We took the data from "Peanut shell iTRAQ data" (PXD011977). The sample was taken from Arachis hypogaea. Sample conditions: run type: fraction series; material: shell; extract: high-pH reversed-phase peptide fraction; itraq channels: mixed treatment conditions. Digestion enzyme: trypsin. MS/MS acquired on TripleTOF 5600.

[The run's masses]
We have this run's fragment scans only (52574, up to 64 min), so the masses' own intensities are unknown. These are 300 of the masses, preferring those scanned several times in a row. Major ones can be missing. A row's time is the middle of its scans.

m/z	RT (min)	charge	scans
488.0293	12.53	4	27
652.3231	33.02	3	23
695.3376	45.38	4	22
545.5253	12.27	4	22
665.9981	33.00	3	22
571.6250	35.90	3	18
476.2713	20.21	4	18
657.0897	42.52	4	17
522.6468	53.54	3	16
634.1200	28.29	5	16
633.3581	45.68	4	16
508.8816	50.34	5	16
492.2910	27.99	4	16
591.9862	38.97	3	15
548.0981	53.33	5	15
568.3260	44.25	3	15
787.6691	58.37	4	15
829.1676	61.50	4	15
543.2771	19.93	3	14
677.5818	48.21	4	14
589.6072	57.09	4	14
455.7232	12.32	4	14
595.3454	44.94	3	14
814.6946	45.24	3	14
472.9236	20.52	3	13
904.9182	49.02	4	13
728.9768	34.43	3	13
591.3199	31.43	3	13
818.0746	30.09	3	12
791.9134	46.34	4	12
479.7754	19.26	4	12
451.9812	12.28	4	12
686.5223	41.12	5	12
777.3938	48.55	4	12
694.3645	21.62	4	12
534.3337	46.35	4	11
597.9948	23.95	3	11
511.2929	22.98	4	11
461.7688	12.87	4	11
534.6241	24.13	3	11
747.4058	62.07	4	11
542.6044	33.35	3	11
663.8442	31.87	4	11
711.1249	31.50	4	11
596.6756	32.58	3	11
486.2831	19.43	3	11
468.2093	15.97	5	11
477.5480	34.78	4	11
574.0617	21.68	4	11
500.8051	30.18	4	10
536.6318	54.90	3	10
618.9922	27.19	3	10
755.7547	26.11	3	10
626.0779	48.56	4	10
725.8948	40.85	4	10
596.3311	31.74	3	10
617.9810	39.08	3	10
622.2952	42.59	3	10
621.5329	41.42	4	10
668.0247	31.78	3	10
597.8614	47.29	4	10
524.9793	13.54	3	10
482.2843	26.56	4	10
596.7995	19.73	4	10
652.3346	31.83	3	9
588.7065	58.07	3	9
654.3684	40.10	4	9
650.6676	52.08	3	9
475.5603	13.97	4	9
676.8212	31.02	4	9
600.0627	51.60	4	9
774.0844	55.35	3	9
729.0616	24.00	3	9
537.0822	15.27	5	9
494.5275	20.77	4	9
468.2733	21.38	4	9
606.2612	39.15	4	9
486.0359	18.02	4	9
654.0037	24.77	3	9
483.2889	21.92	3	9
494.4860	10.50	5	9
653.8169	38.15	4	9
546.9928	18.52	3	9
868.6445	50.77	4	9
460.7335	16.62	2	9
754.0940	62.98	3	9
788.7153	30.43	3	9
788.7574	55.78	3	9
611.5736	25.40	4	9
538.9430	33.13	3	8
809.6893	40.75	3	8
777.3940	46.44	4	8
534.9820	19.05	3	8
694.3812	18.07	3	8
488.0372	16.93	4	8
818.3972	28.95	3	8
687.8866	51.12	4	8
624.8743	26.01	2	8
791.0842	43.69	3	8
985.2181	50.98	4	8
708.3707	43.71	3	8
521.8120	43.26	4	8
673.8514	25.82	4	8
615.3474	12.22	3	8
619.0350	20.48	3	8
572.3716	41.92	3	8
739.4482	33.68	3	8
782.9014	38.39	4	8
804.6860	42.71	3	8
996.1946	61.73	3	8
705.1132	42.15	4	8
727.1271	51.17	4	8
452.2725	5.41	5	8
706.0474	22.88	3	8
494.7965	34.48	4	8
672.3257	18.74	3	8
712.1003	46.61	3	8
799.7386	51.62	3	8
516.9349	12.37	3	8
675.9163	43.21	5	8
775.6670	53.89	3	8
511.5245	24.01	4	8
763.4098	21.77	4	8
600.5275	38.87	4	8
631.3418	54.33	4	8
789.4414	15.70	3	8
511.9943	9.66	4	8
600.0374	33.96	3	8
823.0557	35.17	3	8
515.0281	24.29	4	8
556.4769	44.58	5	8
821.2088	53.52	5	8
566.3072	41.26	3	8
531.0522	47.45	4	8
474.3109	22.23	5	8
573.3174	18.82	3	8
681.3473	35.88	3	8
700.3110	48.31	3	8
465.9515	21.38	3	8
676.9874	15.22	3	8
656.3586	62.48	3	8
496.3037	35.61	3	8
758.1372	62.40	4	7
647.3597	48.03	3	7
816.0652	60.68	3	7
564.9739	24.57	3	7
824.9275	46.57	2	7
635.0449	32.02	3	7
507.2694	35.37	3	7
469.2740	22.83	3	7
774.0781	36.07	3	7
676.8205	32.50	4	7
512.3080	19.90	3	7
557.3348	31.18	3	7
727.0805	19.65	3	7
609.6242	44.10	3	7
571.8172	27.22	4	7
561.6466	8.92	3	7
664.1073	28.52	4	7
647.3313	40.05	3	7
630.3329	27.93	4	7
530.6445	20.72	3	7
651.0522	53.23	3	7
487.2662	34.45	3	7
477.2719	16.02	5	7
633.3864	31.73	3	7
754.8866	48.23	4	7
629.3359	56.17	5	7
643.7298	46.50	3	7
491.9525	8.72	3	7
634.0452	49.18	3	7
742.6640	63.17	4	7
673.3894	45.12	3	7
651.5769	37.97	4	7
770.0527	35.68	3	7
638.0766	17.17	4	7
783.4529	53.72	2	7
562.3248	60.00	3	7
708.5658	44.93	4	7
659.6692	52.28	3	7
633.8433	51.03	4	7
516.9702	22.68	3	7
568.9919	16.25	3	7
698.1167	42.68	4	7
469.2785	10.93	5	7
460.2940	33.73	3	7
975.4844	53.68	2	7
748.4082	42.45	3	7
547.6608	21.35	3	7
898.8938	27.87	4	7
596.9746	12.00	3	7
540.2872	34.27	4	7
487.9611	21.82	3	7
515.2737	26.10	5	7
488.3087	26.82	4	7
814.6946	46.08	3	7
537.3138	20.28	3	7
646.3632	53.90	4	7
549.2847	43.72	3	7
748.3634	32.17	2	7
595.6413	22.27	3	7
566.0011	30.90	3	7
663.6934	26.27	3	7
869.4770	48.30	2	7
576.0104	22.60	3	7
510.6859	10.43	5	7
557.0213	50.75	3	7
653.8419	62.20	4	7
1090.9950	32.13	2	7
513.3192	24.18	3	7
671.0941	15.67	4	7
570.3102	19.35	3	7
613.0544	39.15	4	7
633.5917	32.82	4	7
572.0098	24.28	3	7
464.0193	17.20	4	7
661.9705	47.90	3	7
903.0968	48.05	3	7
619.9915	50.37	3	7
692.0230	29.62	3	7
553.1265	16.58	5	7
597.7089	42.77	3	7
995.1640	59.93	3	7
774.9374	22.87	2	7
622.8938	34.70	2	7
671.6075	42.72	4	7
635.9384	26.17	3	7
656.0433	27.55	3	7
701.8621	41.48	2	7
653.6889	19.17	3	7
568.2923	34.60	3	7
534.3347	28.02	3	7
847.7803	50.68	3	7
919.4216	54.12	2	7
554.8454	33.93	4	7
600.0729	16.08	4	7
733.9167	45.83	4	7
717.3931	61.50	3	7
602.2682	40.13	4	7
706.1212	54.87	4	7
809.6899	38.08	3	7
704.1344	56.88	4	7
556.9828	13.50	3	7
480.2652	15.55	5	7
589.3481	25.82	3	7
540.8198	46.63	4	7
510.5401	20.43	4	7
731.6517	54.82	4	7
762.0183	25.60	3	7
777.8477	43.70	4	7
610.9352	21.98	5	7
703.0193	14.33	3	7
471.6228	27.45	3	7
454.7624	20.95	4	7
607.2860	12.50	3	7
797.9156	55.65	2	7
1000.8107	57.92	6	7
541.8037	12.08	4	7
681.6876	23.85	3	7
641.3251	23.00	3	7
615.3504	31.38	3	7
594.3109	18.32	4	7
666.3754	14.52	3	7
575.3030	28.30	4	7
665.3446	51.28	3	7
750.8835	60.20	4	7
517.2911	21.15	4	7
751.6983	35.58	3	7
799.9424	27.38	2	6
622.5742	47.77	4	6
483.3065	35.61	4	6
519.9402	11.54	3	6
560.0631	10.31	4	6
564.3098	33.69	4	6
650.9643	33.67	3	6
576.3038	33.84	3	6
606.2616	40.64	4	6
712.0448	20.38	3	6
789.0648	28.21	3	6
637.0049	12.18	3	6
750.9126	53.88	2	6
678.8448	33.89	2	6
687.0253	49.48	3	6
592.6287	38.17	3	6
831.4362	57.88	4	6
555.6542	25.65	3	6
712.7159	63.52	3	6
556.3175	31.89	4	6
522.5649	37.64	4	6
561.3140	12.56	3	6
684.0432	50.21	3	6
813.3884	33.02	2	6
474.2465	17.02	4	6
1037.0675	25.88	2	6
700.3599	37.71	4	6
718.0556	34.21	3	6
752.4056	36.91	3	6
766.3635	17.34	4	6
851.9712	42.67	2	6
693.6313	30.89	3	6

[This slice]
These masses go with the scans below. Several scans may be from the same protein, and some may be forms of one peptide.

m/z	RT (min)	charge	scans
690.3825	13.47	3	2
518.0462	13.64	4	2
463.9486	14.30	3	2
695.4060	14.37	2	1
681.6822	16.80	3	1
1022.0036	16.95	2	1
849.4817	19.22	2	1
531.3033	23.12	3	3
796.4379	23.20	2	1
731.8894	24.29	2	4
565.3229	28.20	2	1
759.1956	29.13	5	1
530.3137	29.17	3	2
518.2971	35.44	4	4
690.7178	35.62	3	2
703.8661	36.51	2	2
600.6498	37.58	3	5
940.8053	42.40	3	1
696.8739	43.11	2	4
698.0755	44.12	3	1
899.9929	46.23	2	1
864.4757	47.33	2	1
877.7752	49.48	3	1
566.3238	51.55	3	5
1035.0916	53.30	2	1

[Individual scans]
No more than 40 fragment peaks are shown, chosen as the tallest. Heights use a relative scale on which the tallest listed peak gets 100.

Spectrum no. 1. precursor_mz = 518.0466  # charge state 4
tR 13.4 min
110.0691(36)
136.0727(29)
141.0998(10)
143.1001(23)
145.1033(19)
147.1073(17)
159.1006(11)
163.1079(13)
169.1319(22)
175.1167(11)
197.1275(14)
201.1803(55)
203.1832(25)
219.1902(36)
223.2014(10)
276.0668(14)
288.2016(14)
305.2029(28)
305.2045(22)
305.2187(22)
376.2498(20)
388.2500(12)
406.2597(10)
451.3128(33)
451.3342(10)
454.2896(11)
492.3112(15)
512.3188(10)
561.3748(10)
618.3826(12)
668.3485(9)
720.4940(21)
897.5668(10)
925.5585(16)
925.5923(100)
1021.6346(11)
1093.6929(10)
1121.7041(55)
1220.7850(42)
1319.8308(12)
First choice: (+304.21)-TSK(+304.21)PVVVADC(+57.02)GQLS
Match probability: 90%
Alternative assignments: n/a
Protein: a variant or close relative of Peptidyl-prolyl cis-trans isomerase (CYC, G9HPX8)
Identified fragments: [(406.2597, "b(1)"), (454.2896, "b(3)-H2O^2"), (925.5923, "b(3)"), (1121.7041, "b(5)"), (1220.7850, "b(6)"), (1319.8308, "b(7)")]

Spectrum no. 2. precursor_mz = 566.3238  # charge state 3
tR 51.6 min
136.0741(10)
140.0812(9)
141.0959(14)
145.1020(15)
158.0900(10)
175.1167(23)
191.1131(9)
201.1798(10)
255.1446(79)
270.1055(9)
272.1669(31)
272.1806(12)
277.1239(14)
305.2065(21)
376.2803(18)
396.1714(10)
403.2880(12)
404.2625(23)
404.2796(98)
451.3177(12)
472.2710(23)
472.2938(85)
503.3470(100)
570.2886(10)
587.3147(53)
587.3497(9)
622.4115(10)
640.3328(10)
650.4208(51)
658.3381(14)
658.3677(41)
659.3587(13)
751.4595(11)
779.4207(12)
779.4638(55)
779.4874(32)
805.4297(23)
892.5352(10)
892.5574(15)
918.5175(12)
First choice: (+304.21)-VVFELFADTVPR
Match probability: 99%
Alternative assignments: n/a
Protein: Peptidyl-prolyl cis-trans isomerase (CYC, G9HPX8)
Identified fragments: [(158.0900, "y(1)-NH3"), (175.1167, "y(1)"), (255.1446, "y(2)-NH3"), (272.1669, "y(2)"), (376.2803, "a(1)"), (404.2796, "b(1)"), (472.2938, "y(4)"), (503.3470, "b(2)"), (570.2886, "y(5)-NH3"), (587.3147, "y(5)"), (622.4115, "a(3)"), (640.3328, "y(6)-H2O"), (650.4208, "b(3)"), (779.4638, "b(4)"), (805.4297, "y(7)"), (892.5352, "b(5)"), (918.5175, "y(8)")]

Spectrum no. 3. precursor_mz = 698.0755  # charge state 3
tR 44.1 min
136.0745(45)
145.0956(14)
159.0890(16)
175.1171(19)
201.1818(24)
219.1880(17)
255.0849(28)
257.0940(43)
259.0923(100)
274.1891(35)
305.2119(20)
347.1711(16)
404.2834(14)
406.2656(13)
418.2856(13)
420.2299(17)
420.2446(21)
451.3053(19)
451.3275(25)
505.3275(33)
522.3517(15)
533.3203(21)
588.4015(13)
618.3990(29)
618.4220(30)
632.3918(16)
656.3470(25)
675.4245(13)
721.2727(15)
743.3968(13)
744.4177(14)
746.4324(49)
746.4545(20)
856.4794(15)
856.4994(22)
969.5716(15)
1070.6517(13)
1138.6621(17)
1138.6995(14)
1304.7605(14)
First choice: (+304.21)-LVASLPHGGVLLLEN(+0.98)VR
Match probability: 45%
Alternative assignments: n/a
Protein: Phosphoglycerate kinase (Ahy_B08g090730, A0A444Y0K3), if the peptide is right
Identified fragments: [(175.1171, "y(1)"), (274.1891, "y(2)"), (305.2119, "tag ion"), (418.2856, "b(1)"), (420.2446, "y(7)-H2O^2"), (588.4015, "b(3)"), (675.4245, "b(4)"), (744.4177, "y(6)")]

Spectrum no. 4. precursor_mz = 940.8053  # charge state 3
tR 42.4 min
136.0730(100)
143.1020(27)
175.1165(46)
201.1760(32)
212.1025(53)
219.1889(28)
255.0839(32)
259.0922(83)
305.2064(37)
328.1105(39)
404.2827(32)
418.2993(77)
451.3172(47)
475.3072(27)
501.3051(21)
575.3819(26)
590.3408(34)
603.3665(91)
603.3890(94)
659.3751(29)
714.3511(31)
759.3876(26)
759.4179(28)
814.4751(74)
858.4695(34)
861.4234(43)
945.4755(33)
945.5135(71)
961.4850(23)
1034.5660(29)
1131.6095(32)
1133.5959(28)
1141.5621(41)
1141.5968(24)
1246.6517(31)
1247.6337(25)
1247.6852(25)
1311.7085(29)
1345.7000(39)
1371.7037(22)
First choice: (+304.21)-LGQPNPDDLGYVDSVSVEEIGGVR selected as M+1
Match probability: 90%
Alternative assignments: n/a
Protein: CCT-theta (Ahy_A10g046958, A0A445B155)
Identified fragments: [(136.0730, "imm(Y)"), (175.1165, "y(1)"), (212.1025, "int. PN"), (259.0922, "int. EE"), (418.2993, "b(1)"), (501.3051, "y(5)"), (575.3819, "a(3)"), (603.3665, "b(3)"), (759.3876, "y(7)"), (814.4751, "b(5)"), (858.4695, "y(8)"), (945.5135, "y(9)"), (1131.6095, "y(11)"), (1141.5621, "b(8)"), (1246.6517, "y(12)"), (1311.7085, "b(10)"), (1345.7000, "y(13)")]
Probable co-eluting peptide: (+304.21)-GVEVTDEVIEAPNSIVFPQAENR [z=3] - y(6) 714.3511, y(7) 861.4234, b(8) 1133.5959, y(12) 1371.7037

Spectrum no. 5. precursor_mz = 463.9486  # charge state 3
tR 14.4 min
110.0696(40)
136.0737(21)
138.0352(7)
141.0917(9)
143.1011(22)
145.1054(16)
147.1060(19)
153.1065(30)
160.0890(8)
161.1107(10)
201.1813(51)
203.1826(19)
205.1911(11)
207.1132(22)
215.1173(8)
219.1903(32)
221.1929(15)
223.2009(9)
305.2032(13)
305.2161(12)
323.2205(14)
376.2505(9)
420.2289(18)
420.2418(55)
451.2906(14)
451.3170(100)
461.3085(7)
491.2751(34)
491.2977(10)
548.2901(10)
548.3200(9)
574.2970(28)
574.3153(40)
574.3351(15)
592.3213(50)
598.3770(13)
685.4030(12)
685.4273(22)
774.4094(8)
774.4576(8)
First choice: (+304.21)-DATISFK(+304.21)
Match probability: 99%
Alternative assignments: n/a
Protein: chitinase (Ahy_A01g003889, A0A445EU47)
Identified fragments: [(420.2418, "b(1)"), (451.3170, "y(1)"), (491.2751, "b(2)"), (574.3153, "b(3)-H2O"), (592.3213, "b(3)"), (598.3770, "y(2)"), (685.4273, "y(3)")]

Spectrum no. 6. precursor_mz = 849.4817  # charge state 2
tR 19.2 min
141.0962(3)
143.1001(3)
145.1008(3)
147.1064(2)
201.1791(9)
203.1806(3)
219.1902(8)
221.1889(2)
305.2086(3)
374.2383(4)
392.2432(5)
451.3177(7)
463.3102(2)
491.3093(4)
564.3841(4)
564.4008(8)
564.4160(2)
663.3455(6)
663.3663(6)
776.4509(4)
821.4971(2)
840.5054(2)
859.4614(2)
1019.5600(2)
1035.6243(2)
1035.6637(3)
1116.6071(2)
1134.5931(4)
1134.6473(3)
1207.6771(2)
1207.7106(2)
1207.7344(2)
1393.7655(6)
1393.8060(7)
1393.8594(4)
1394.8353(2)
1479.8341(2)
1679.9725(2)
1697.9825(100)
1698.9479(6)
First choice: (+304.21)-SVGDLTAADLK(+304.21)
Match probability: 99%
Alternative assignments: n/a
Protein: Phosphoglycerate kinase (Ahy_B08g090730, A0A444Y0K3)
Identified fragments: [(392.2432, "b(1)"), (451.3177, "y(1)"), (463.3102, "a(2)"), (491.3093, "b(2)"), (564.4008, "y(2)"), (663.3663, "b(4)"), (776.4509, "b(5)"), (821.4971, "y(5)"), (840.5054, "p-H2O^2"), (1019.5600, "b(8)"), (1035.6243, "y(7)"), (1134.5931, "b(9)"), (1207.6771, "y(9)"), (1697.9825, "p")]

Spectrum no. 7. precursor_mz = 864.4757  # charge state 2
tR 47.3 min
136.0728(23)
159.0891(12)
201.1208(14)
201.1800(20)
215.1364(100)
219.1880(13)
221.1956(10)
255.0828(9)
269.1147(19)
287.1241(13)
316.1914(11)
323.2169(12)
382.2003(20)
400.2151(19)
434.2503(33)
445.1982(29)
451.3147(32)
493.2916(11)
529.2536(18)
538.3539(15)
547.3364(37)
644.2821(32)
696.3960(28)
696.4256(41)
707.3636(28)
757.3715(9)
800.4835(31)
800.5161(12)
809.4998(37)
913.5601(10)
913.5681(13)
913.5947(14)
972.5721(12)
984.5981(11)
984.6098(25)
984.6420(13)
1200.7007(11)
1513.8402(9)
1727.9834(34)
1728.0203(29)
First choice: (+304.21)-ELPGVLALDEATPV
Match probability: 99%
Alternative assignments: n/a
Protein: Phosphoglycerate kinase (Ahy_B08g090730, A0A444Y0K3)
Identified fragments: [(215.1364, "y(2)"), (316.1914, "y(3)"), (434.2503, "b(1)"), (547.3364, "b(2)"), (800.4835, "b(5)"), (913.5681, "b(6)"), (984.5981, "b(7)"), (1513.8402, "b(12)")]

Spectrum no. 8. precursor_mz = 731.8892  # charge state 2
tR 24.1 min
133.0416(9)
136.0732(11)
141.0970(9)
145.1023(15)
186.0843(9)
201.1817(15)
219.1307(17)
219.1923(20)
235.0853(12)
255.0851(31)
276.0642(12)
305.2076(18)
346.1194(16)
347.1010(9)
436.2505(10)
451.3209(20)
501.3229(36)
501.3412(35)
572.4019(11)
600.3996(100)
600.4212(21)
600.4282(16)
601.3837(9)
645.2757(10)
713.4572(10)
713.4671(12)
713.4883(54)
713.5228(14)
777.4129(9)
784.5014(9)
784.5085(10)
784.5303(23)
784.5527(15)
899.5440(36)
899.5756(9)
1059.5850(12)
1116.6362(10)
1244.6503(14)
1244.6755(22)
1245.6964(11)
First choice: (+304.21)-PVVIADC(+57.02)GQLS
Match probability: 99%
Alternative assignments: n/a
Protein: Peptidyl-prolyl cis-trans isomerase (CYC, G9HPX8)
Identified fragments: [(133.0416, "imm(C(cam))"), (219.1307, "y(2)"), (276.0642, "int. DC(+57.02)"), (346.1194, "int. C(+57.02)GQ"), (347.1010, "int. ADC(+57.02)"), (501.3412, "b(2)"), (572.4019, "a(3)"), (600.3996, "b(3)"), (713.4883, "b(4)"), (784.5303, "b(5)"), (899.5440, "b(6)"), (1059.5850, "b(7)"), (1244.6503, "b(9)")]

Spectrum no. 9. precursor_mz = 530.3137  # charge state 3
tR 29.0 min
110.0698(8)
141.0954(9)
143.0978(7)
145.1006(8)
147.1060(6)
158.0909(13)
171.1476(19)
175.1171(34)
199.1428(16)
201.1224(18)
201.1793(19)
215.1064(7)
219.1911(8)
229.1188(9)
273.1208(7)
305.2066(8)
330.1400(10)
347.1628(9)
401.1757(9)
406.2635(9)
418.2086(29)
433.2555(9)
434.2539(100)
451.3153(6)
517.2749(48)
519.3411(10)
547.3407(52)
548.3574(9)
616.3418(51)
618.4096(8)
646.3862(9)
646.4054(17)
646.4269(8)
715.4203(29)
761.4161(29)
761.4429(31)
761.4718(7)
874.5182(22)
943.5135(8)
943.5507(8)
First choice: (+304.21)-ELVNLVVVAGDR selected as M+1
Match probability: 90%
Alternative assignments: n/a
Protein: Sucrose synthase (Ahy_A01g001757, A0A445EPP4)
Identified fragments: [(158.0909, "y(1)-NH3"), (171.1476, "int. VV-CO"), (175.1171, "y(1)"), (199.1428, "int. VV"), (273.1208, "y(2)-NH3"), (330.1400, "y(3)-NH3"), (347.1628, "y(3)"), (401.1757, "y(4)-NH3"), (406.2635, "a(1)"), (418.2086, "y(4)"), (434.2539, "b(1)"), (517.2749, "y(5)"), (519.3411, "a(2)"), (547.3407, "b(2)"), (616.3418, "y(6)"), (618.4096, "a(3)"), (646.4054, "b(3)"), (715.4203, "y(7)")]

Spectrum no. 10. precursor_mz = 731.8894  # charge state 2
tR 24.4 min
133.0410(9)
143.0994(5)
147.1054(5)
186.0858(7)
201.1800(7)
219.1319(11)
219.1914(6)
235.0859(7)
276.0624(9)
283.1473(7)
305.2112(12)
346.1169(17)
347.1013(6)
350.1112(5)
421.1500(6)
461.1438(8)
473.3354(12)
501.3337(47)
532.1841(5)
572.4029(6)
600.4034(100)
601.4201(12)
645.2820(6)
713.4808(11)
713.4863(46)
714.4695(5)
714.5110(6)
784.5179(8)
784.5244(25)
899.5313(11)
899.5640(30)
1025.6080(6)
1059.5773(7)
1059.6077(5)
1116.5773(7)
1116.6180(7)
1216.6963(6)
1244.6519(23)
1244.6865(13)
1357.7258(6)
The same precursor as scan 8 and at about the same time. The peaks in common include that scan's b(2), b(3), b(4), b(5), b(6), b(7), b(9) and y(2).
First choice: (+304.21)-PVVIADC(+57.02)GQLS
Match probability: 99%
Alternative assignments: n/a
Protein: Peptidyl-prolyl cis-trans isomerase (CYC, G9HPX8)
Identified fragments: [(186.0858, "int. GQ"), (219.1319, "y(2)"), (276.0624, "int. DC(+57.02)"), (305.2112, "tag ion"), (346.1169, "int. C(+57.02)GQ"), (347.1013, "int. ADC(+57.02)"), (461.1438, "int. DC(+57.02)GQ"), (473.3354, "a(2)"), (501.3337, "b(2)"), (572.4029, "a(3)"), (600.4034, "b(3)"), (713.4863, "b(4)"), (784.5244, "b(5)"), (899.5640, "b(6)"), (1059.5773, "b(7)"), (1116.6180, "b(8)"), (1244.6519, "b(9)"), (1357.7258, "b(10)")]

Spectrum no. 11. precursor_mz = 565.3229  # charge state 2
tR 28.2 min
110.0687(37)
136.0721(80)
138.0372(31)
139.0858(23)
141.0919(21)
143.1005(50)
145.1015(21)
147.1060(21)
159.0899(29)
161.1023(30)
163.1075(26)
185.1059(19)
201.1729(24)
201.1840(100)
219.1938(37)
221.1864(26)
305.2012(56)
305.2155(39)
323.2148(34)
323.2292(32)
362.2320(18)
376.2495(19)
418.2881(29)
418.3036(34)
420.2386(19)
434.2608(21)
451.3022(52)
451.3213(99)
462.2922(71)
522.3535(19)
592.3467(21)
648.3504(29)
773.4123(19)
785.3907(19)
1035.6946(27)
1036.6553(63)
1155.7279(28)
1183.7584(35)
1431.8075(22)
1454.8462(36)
First choice: not identified

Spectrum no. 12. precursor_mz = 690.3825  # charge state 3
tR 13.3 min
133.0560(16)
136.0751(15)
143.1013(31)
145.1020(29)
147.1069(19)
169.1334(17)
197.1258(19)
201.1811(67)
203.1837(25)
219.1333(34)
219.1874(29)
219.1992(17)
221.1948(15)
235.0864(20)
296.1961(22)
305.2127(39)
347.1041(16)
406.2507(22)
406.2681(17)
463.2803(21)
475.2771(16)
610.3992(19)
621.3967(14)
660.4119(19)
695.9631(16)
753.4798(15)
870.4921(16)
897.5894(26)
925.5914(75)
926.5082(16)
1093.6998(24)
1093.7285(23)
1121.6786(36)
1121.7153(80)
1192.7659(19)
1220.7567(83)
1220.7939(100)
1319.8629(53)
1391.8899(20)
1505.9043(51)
The same neutral mass as scan 1, at another charge and at about the same time. Recurring here: scan 1's b(1), b(3), b(5) and b(6).
First choice: (+304.21)-TSK(+304.21)PVVVADC(+57.02)GQLS
Match probability: 99%
Alternative assignments: n/a
Protein: a variant or close relative of Peptidyl-prolyl cis-trans isomerase (CYC, G9HPX8)
Identified fragments: [(219.1333, "y(2)"), (296.1961, "int. PVV"), (305.2127, "tag ion"), (347.1041, "int. ADC(+57.02)"), (406.2681, "b(1)"), (475.2771, "b(2)-H2O"), (897.5894, "a(3)"), (925.5914, "b(3)"), (1121.7153, "b(5)"), (1220.7939, "b(6)"), (1319.8629, "b(7)"), (1505.9043, "b(9)")]

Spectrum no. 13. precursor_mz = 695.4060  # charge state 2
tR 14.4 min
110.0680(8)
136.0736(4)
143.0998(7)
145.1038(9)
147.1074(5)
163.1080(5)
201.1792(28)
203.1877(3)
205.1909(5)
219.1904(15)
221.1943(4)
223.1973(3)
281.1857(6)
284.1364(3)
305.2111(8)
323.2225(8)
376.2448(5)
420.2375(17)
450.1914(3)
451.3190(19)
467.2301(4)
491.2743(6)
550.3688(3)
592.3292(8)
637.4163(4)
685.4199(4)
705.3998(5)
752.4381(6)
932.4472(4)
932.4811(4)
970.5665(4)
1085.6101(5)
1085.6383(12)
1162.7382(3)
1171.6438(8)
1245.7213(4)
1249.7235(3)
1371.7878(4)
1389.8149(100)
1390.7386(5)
Same neutral mass as scan 5, in a different charge state and at about the same time. Recurring here: that scan's b(1), b(2), b(3), y(1) and y(3).
First choice: (+304.21)-DATISFK(+304.21)
Match probability: 95%
Alternative assignments: n/a
Protein: chitinase (Ahy_A01g003889, A0A445EU47)
Identified fragments: [(305.2111, "tag ion"), (420.2375, "b(1)"), (451.3190, "y(1)"), (491.2743, "b(2)"), (592.3292, "b(3)"), (685.4199, "y(3)"), (705.3998, "b(4)"), (1389.8149, "p")]

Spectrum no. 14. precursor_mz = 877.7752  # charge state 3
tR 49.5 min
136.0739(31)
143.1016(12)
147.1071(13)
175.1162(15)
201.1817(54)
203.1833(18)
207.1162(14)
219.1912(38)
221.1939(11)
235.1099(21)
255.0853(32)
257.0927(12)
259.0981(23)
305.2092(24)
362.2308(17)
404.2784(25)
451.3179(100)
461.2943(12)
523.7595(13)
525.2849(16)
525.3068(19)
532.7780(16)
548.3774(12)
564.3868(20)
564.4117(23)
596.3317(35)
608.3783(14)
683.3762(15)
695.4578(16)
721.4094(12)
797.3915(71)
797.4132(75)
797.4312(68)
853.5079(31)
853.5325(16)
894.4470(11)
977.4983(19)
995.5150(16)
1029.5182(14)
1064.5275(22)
First choice: (+304.21)-GYASNPTSFSSDFISAMIK(+304.21)
Match probability: 99%
Alternative assignments: n/a
Protein: Peroxidase (Ahy_A10g048712, A0A445B5N9)
Identified fragments: [(136.0739, "imm(Y)"), (235.1099, "int. YA"), (362.2308, "b(1)"), (451.3179, "y(1)"), (525.3068, "b(2)"), (564.4117, "y(2)"), (596.3317, "b(3)"), (683.3762, "b(4)"), (797.4132, "b(5)"), (853.5079, "y(5)"), (894.4470, "b(6)"), (977.4983, "b(7)-H2O"), (995.5150, "b(7)"), (1064.5275, "b(8)-H2O")]

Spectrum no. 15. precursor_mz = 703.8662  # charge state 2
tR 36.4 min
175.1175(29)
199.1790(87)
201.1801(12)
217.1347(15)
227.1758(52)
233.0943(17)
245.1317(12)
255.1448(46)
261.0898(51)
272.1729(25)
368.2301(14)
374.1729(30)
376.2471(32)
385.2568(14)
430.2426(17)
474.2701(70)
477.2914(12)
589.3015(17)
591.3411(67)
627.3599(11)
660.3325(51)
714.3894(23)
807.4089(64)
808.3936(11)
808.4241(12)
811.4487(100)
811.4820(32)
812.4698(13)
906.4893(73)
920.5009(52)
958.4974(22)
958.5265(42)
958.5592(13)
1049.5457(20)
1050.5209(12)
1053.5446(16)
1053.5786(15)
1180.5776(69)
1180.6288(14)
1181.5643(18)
First choice: IIMELFADTTPR
Match probability: 99%
Alternative assignments: n/a
Protein: a variant or close relative of Peptidyl-prolyl cis-trans isomerase (CYC, G9HPX8)
Identified fragments: [(175.1175, "y(1)"), (199.1790, "a(2)"), (227.1758, "b(2)"), (245.1317, "int. IM"), (255.1448, "y(2)-NH3"), (272.1729, "y(2)"), (474.2701, "y(4)"), (589.3015, "y(5)"), (660.3325, "y(6)"), (807.4089, "y(7)"), (920.5009, "y(8)"), (1049.5457, "y(9)"), (1180.5776, "y(10)")]

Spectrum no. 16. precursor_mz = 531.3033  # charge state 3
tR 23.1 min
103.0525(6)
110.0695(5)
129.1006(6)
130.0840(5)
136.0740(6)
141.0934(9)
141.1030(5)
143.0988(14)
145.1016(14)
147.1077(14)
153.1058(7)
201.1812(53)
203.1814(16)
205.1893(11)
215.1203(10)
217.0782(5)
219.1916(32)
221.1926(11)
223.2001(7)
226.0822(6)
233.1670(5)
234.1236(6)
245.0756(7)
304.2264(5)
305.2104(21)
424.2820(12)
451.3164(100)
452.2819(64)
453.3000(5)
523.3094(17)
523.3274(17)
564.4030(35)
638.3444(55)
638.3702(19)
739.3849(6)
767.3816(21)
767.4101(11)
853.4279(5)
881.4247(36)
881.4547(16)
First choice: (+304.21)-FADENFIK(+304.21)
Match probability: 99%
Alternative assignments: n/a
Protein: Peptidyl-prolyl cis-trans isomerase (CYC, G9HPX8)
Identified fragments: [(245.0756, "int. DE"), (305.2104, "tag ion"), (424.2820, "a(1)"), (451.3164, "y(1)"), (452.2819, "b(1)"), (523.3094, "b(2)"), (564.4030, "y(2)"), (638.3444, "b(3)"), (739.3849, "a(4)"), (767.3816, "b(4)"), (853.4279, "a(5)"), (881.4247, "b(5)")]

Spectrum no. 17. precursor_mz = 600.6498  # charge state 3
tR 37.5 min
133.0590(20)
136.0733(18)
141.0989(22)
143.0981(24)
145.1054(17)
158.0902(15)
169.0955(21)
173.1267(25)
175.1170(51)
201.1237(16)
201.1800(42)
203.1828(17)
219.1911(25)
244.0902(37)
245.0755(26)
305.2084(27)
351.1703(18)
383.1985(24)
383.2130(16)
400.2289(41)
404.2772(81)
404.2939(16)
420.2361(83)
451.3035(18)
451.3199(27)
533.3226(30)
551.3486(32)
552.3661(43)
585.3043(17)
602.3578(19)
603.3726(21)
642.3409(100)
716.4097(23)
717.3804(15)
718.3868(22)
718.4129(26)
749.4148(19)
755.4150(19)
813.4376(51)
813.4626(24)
First choice: (+304.21)-VFFDMTIGGQPAGR
Match probability: 99%
Alternative assignments: n/a
Protein: a variant or close relative of Peptidyl-prolyl cis-trans isomerase (CYC, G9HPX8)
Identified fragments: [(158.0902, "y(1)-NH3"), (175.1170, "y(1)"), (305.2084, "tag ion"), (383.1985, "y(4)-NH3"), (400.2289, "y(4)"), (404.2772, "b(1)"), (551.3486, "b(2)"), (585.3043, "y(6)"), (642.3409, "y(7)"), (755.4150, "y(8)"), (813.4376, "b(4)")]

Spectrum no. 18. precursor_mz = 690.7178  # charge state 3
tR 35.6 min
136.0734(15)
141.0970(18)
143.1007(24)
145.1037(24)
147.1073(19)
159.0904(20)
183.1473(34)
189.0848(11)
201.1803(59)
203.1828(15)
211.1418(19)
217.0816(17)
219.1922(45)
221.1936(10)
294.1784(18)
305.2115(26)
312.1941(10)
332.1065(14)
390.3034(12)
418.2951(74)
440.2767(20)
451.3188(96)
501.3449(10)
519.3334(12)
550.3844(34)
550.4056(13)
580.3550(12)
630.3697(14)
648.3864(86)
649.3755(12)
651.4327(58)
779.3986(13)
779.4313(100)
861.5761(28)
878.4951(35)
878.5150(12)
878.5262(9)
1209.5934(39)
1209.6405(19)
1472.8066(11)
First choice: (+304.21)-ITEMVSEDPLTVK(+304.21)
Match probability: 99%
Alternative assignments: n/a
Protein: Lon protease homolog, mitochondrial (Ahy_A09g044853, A0A445BL05)
Identified fragments: [(183.1473, "int. PL-CO"), (189.0848, "int. SE-CO"), (211.1418, "int. PL"), (217.0816, "int. SE"), (294.1784, "int. PLT-H2O"), (305.2115, "tag ion"), (312.1941, "int. PLT"), (332.1065, "int. SED"), (390.3034, "a(1)"), (418.2951, "b(1)"), (451.3188, "y(1)"), (550.3844, "y(2)"), (630.3697, "b(3)-H2O"), (648.3864, "b(3)"), (651.4327, "y(3)"), (779.4313, "b(4)"), (861.5761, "y(5)"), (878.4951, "b(5)"), (1209.5934, "b(8)")]

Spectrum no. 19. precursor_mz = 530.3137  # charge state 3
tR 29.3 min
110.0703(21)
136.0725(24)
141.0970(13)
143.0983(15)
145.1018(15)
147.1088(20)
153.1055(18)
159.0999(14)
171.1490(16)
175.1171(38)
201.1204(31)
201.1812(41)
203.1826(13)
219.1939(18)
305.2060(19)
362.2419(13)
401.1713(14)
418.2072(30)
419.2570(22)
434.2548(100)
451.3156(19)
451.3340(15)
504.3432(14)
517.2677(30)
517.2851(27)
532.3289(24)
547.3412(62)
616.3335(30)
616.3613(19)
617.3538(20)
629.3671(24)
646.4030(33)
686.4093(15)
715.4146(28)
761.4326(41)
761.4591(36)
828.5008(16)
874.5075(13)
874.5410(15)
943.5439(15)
First choice: (+304.21)-ELVNLVVVAGDR selected as M+1
Match probability: 90%
Alternative assignments: n/a
Protein: Sucrose synthase (Ahy_A01g001757, A0A445EPP4)
Identified fragments: [(175.1171, "y(1)"), (401.1713, "y(4)-NH3"), (418.2072, "y(4)"), (434.2548, "b(1)"), (517.2677, "y(5)"), (547.3412, "b(2)"), (616.3335, "y(6)"), (646.4030, "b(3)"), (715.4146, "y(7)"), (828.5008, "y(8)")]

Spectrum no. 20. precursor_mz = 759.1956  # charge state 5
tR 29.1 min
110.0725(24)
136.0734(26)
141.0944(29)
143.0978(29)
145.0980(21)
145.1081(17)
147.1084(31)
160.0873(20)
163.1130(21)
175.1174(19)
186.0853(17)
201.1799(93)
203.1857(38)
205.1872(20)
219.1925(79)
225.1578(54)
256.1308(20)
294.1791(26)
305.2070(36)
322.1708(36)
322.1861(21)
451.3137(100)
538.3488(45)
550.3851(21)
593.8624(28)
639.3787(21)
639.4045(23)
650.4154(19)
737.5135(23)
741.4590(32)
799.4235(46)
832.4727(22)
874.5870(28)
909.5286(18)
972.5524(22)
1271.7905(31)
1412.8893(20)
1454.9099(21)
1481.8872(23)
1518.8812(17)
First choice: (+304.21)-K(+304.21)HTGPGILSMANAGPGTN(+0.98)GSQFFIC(+57.02)TSK(+304.21)
Match probability: 65%
Alternative assignments: (+304.21)-K(+304.21)HTGPGILSMANAGPGTNGSQFFIC(+57.02)TSK(+304.21) selected as M+1 (20%)
Either deamidation, or the instrument picked a heavier isotope.
Protein: Peptidyl-prolyl cis-trans isomerase (CYC, G9HPX8)
Identified fragments, taking the likeliest candidate: [(110.0725, "imm(H)"), (256.1308, "int. TGP"), (451.3137, "y(1)"), (538.3488, "y(2)"), (593.8624, "b(6)^2"), (639.4045, "y(3)"), (650.4154, "b(7)^2"), (737.5135, "b(1)"), (741.4590, "b(9)-H2O^2"), (799.4235, "y(4)"), (874.5870, "b(2)"), (972.5524, "b(14)^2"), (1412.8893, "b(8)"), (1481.8872, "b(9)-H2O")]

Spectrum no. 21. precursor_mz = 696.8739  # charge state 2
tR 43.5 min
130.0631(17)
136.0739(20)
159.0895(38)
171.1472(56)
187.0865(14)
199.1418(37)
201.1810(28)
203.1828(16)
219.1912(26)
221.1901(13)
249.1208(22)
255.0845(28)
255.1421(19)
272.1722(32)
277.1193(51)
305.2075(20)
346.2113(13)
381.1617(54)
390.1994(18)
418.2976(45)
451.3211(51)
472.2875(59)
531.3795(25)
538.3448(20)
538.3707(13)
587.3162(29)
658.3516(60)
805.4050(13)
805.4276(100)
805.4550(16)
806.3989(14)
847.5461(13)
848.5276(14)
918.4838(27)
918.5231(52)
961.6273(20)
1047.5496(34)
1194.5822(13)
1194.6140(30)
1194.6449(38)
Against scan 2, the neutral mass is about 304.22 Da lighter. The peaks in common include that scan's y(2), y(4), y(5) and y(7). Moved by the same mass: scan 2's b(3) to 346.2113.
First choice: VVFELFADTVPR
Match probability: 99%
Alternative assignments: n/a
Protein: Peptidyl-prolyl cis-trans isomerase (CYC, G9HPX8)
Identified fragments: [(171.1472, "a(2)"), (199.1418, "b(2)"), (255.1421, "y(2)-NH3"), (272.1722, "y(2)"), (346.2113, "b(3)"), (390.1994, "int. FEL"), (472.2875, "y(4)"), (587.3162, "y(5)"), (658.3516, "y(6)"), (805.4276, "y(7)"), (1047.5496, "y(9)"), (1194.6140, "y(10)")]

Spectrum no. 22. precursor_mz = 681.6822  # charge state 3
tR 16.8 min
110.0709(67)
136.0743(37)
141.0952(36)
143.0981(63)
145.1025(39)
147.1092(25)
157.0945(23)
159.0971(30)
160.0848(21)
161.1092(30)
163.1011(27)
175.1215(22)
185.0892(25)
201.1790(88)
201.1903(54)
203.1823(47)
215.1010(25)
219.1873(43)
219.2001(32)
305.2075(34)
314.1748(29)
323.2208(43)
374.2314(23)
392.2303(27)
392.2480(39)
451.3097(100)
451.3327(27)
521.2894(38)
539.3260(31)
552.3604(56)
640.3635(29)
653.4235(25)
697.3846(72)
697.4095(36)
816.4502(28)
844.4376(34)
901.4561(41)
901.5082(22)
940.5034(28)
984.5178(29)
First choice: (+304.21)-SFTGFGTTGDDTTK(+304.21)
Match probability: 99%
Alternative assignments: n/a
Protein: chitinase (Ahy_A01g003889, A0A445EU47)
Identified fragments: [(392.2480, "b(1)"), (451.3097, "y(1)"), (552.3604, "y(2)"), (640.3635, "b(3)"), (653.4235, "y(3)"), (697.3846, "b(4)"), (844.4376, "b(5)"), (901.4561, "b(6)"), (940.5034, "y(6)"), (984.5178, "b(7)-H2O")]

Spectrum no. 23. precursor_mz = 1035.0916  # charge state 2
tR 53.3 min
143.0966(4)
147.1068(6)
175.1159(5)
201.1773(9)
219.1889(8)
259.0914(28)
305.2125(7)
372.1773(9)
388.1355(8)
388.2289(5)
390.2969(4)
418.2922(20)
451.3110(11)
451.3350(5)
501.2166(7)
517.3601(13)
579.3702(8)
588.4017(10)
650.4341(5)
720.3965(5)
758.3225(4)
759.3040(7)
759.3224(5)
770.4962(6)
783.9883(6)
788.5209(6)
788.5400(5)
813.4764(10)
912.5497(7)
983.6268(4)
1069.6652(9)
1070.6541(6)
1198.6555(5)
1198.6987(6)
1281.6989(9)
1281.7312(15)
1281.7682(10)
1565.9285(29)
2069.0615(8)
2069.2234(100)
First choice: (+304.21)-LVASLPDGGVLLLENVR
Match probability: 90%
Alternative assignments: n/a
Protein: a variant or close relative of Phosphoglycerate kinase (Ahy_B08g090730, A0A444Y0K3)
Identified fragments: [(175.1159, "y(1)"), (305.2125, "tag ion"), (388.2289, "y(3)"), (390.2969, "a(1)"), (418.2922, "b(1)"), (517.3601, "b(2)"), (588.4017, "b(3)"), (770.4962, "b(5)-H2O"), (788.5209, "b(5)"), (1281.7312, "y(12)"), (2069.2234, "p")]

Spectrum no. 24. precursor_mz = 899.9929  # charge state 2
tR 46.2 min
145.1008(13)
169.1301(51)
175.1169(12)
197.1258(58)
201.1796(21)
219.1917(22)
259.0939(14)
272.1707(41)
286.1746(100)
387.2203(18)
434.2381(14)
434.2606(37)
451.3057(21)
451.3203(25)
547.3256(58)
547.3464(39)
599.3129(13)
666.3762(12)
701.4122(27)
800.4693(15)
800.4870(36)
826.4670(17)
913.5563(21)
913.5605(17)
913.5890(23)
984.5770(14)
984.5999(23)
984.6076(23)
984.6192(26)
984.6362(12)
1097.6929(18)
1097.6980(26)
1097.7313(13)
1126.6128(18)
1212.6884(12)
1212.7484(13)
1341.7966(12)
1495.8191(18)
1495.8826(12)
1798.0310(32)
Relative to scan 7, this peptide measures about 71.03 Da heavier. Shared peaks include scan 7's b(1), b(2), b(5), b(6) and b(7). Moved by the same mass: scan 7's y(2) to 286.1746 (y(3) here), y(3) to 387.2203 (y(4) here).
First choice: (+304.21)-ELPGVLALDEATPVA
Match probability: 99%
Alternative assignments: n/a
Protein: Phosphoglycerate kinase (Ahy_B08g090730, A0A444Y0K3)
Identified fragments: [(286.1746, "y(3)"), (387.2203, "y(4)"), (434.2606, "b(1)"), (547.3464, "b(2)"), (701.4122, "b(4)"), (800.4870, "b(5)"), (913.5605, "b(6)"), (984.5999, "b(7)"), (1097.6929, "b(8)"), (1495.8191, "b(12)-H2O")]

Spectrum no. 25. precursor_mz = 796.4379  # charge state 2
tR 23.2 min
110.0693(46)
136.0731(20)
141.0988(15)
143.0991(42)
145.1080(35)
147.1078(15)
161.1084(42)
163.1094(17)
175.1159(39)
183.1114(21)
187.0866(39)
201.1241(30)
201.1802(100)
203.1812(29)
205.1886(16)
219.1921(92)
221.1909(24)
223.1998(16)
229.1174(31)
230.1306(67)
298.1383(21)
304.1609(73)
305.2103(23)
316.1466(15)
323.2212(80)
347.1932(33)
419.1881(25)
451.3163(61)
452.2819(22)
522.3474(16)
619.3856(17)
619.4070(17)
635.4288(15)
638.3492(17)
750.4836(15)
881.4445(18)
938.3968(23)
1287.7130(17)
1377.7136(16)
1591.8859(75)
The same neutral mass as scan 16, in a different charge state and at about the same time. Shared peaks include that scan's b(1), b(3), b(5) and y(1).
First choice: (+304.21)-FADENFIK(+304.21)
Match probability: 90%
Alternative assignments: n/a
Protein: Peptidyl-prolyl cis-trans isomerase (CYC, G9HPX8)
Identified fragments: [(305.2103, "tag ion"), (451.3163, "y(1)"), (452.2819, "b(1)"), (638.3492, "b(3)"), (881.4445, "b(5)"), (1591.8859, "p")]

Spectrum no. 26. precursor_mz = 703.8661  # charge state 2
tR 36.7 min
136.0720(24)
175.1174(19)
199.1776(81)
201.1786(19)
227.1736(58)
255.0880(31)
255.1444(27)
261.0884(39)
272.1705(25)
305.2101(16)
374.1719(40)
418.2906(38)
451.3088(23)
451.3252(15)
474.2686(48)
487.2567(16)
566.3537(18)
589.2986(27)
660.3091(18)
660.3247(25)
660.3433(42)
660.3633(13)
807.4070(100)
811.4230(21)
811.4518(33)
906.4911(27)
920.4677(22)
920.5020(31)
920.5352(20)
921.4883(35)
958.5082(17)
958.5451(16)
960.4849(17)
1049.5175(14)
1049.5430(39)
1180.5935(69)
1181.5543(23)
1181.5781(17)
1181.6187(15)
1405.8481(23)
The same precursor as scan 15 and at about the same time. Recurring here: that scan's b(2), y(1), y(2), y(4), y(5), y(6) and y(7).
First choice: IIMELFADTTPR
Match probability: 99%
Alternative assignments: n/a
Protein: a variant or close relative of Peptidyl-prolyl cis-trans isomerase (CYC, G9HPX8)
Identified fragments: [(175.1174, "y(1)"), (199.1776, "a(2)"), (227.1736, "b(2)"), (255.1444, "y(2)-NH3"), (272.1705, "y(2)"), (374.1719, "int. IME"), (474.2686, "y(4)"), (487.2567, "b(4)"), (589.2986, "y(5)"), (660.3247, "y(6)"), (807.4070, "y(7)"), (920.4677, "y(8)"), (1049.5175, "y(9)")]

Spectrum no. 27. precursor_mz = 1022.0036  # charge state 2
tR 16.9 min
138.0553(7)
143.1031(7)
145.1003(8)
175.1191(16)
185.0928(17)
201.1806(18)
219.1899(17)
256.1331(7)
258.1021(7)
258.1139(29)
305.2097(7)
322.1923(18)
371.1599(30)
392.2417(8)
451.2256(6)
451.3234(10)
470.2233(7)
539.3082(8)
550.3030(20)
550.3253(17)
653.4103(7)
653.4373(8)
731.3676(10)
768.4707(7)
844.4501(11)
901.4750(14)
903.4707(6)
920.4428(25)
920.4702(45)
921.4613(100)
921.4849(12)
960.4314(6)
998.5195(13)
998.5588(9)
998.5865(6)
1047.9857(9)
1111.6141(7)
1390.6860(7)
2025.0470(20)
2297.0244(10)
The same neutral mass as scan 22, in a different charge state and at about the same time. Shared peaks include that scan's b(1), b(5), b(6) and y(3).
First choice: (+304.21)-SFTGFGTTGDDTTK(+304.21)
Match probability: 90%
Alternative assignments: n/a
Protein: chitinase (Ahy_A01g003889, A0A445EU47)
Identified fragments: [(305.2097, "tag ion"), (392.2417, "b(1)"), (451.3234, "y(1)"), (539.3082, "b(2)"), (653.4103, "y(3)"), (844.4501, "b(5)"), (901.4750, "b(6)")]

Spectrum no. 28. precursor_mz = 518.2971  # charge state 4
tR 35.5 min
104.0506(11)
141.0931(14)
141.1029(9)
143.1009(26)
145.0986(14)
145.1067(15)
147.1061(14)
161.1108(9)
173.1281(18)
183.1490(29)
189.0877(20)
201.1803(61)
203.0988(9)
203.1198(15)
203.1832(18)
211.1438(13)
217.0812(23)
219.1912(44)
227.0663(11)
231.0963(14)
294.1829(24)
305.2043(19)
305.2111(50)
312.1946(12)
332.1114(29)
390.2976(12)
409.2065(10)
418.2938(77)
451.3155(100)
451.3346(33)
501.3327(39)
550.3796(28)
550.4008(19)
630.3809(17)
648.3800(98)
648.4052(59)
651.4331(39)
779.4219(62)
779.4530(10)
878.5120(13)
The same neutral mass as scan 18, at another charge and at about the same time. Shared peaks include that scan's b(1), b(3), b(4), y(1), y(2) and y(3).
First choice: (+304.21)-ITEMVSEDPLTVK(+304.21)
Match probability: 99%
Alternative assignments: n/a
Protein: Lon protease homolog, mitochondrial (Ahy_A09g044853, A0A445BL05)
Identified fragments: [(104.0506, "imm(M)"), (183.1490, "int. PL-CO"), (189.0877, "int. SE-CO"), (211.1438, "int. PL"), (217.0812, "int. SE"), (231.0963, "int. TE"), (305.2111, "tag ion"), (390.2976, "a(1)"), (418.2938, "b(1)"), (451.3155, "y(1)"), (501.3327, "b(2)-H2O"), (550.3796, "y(2)"), (630.3809, "b(3)-H2O"), (648.3800, "b(3)"), (651.4331, "y(3)"), (779.4219, "b(4)")]

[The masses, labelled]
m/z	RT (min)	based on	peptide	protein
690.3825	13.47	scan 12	(+304.21)-TSK(+304.21)PVVVADC(+57.02)GQLS	a variant or close relative of CYC
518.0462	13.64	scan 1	(+304.21)-TSK(+304.21)PVVVADC(+57.02)GQLS	a variant or close relative of CYC
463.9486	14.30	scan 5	(+304.21)-DATISFK(+304.21)	chitinase (A0A445EU47)
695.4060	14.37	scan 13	(+304.21)-DATISFK(+304.21)	chitinase (A0A445EU47)
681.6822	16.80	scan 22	(+304.21)-SFTGFGTTGDDTTK(+304.21)	chitinase (A0A445EU47)
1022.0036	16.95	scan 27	(+304.21)-SFTGFGTTGDDTTK(+304.21)	chitinase (A0A445EU47)
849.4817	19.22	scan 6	(+304.21)-SVGDLTAADLK(+304.21)	Phosphoglycerate kinase (A0A444Y0K3)
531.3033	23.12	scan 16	(+304.21)-FADENFIK(+304.21)	CYC
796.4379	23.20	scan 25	(+304.21)-FADENFIK(+304.21)	CYC
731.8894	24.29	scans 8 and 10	(+304.21)-PVVIADC(+57.02)GQLS	CYC
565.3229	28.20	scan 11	unknown	-
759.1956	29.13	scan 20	(+304.21)-K(+304.21)HTGPGILSMANAGPGTN(+0.98)GSQFFIC(+57.02)TSK(+304.21) (uncertain)	CYC
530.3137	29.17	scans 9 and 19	(+304.21)-ELVNLVVVAGDR selected as M+1	Sucrose synthase (A0A445EPP4)
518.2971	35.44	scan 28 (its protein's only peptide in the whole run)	(+304.21)-ITEMVSEDPLTVK(+304.21)	Lon protease homolog, mitochondrial (A0A445BL05) (rests on one peptide)
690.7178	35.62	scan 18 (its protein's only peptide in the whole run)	(+304.21)-ITEMVSEDPLTVK(+304.21)	Lon protease homolog, mitochondrial (A0A445BL05) (rests on one peptide)
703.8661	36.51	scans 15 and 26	IIMELFADTTPR	a variant or close relative of CYC
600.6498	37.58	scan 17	(+304.21)-VFFDMTIGGQPAGR	a variant or close relative of CYC
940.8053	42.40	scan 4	(+304.21)-LGQPNPDDLGYVDSVSVEEIGGVR selected as M+1	CCT-theta (A0A445B155)
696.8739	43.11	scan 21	VVFELFADTVPR	CYC
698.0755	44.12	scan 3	(+304.21)-LVASLPHGGVLLLEN(+0.98)VR (only a guess)	Phosphoglycerate kinase (A0A444Y0K3), if the peptide is right
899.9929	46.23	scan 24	(+304.21)-ELPGVLALDEATPVA	Phosphoglycerate kinase (A0A444Y0K3)
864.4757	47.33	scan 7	(+304.21)-ELPGVLALDEATPV	Phosphoglycerate kinase (A0A444Y0K3)
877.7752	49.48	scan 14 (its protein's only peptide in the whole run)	(+304.21)-GYASNPTSFSSDFISAMIK(+304.21)	Peroxidase (A0A445B5N9) (rests on one peptide)
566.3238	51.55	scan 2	(+304.21)-VVFELFADTVPR	CYC
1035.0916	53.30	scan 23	(+304.21)-LVASLPDGGVLLLENVR	a variant or close relative of Phosphoglycerate kinase (A0A444Y0K3)

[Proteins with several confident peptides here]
- Scans 1, 2, 8, 10, 12, 15, 16, 17, 20, 21, 25 and 26: 7 peptides of Peptidyl-prolyl cis-trans isomerase (CYC, G9HPX8) or of its close relatives.
- Scans 5, 13, 22 and 27: 2 peptides of chitinase (Ahy_A01g003889, A0A445EU47). These scans cover residues 126-139 and 231-237 of its 328 residues.
- Scans 6, 7, 23 and 24: 4 peptides of Phosphoglycerate kinase (Ahy_B08g090730, A0A444Y0K3) or of its close relatives. Scan 3 may belong here too.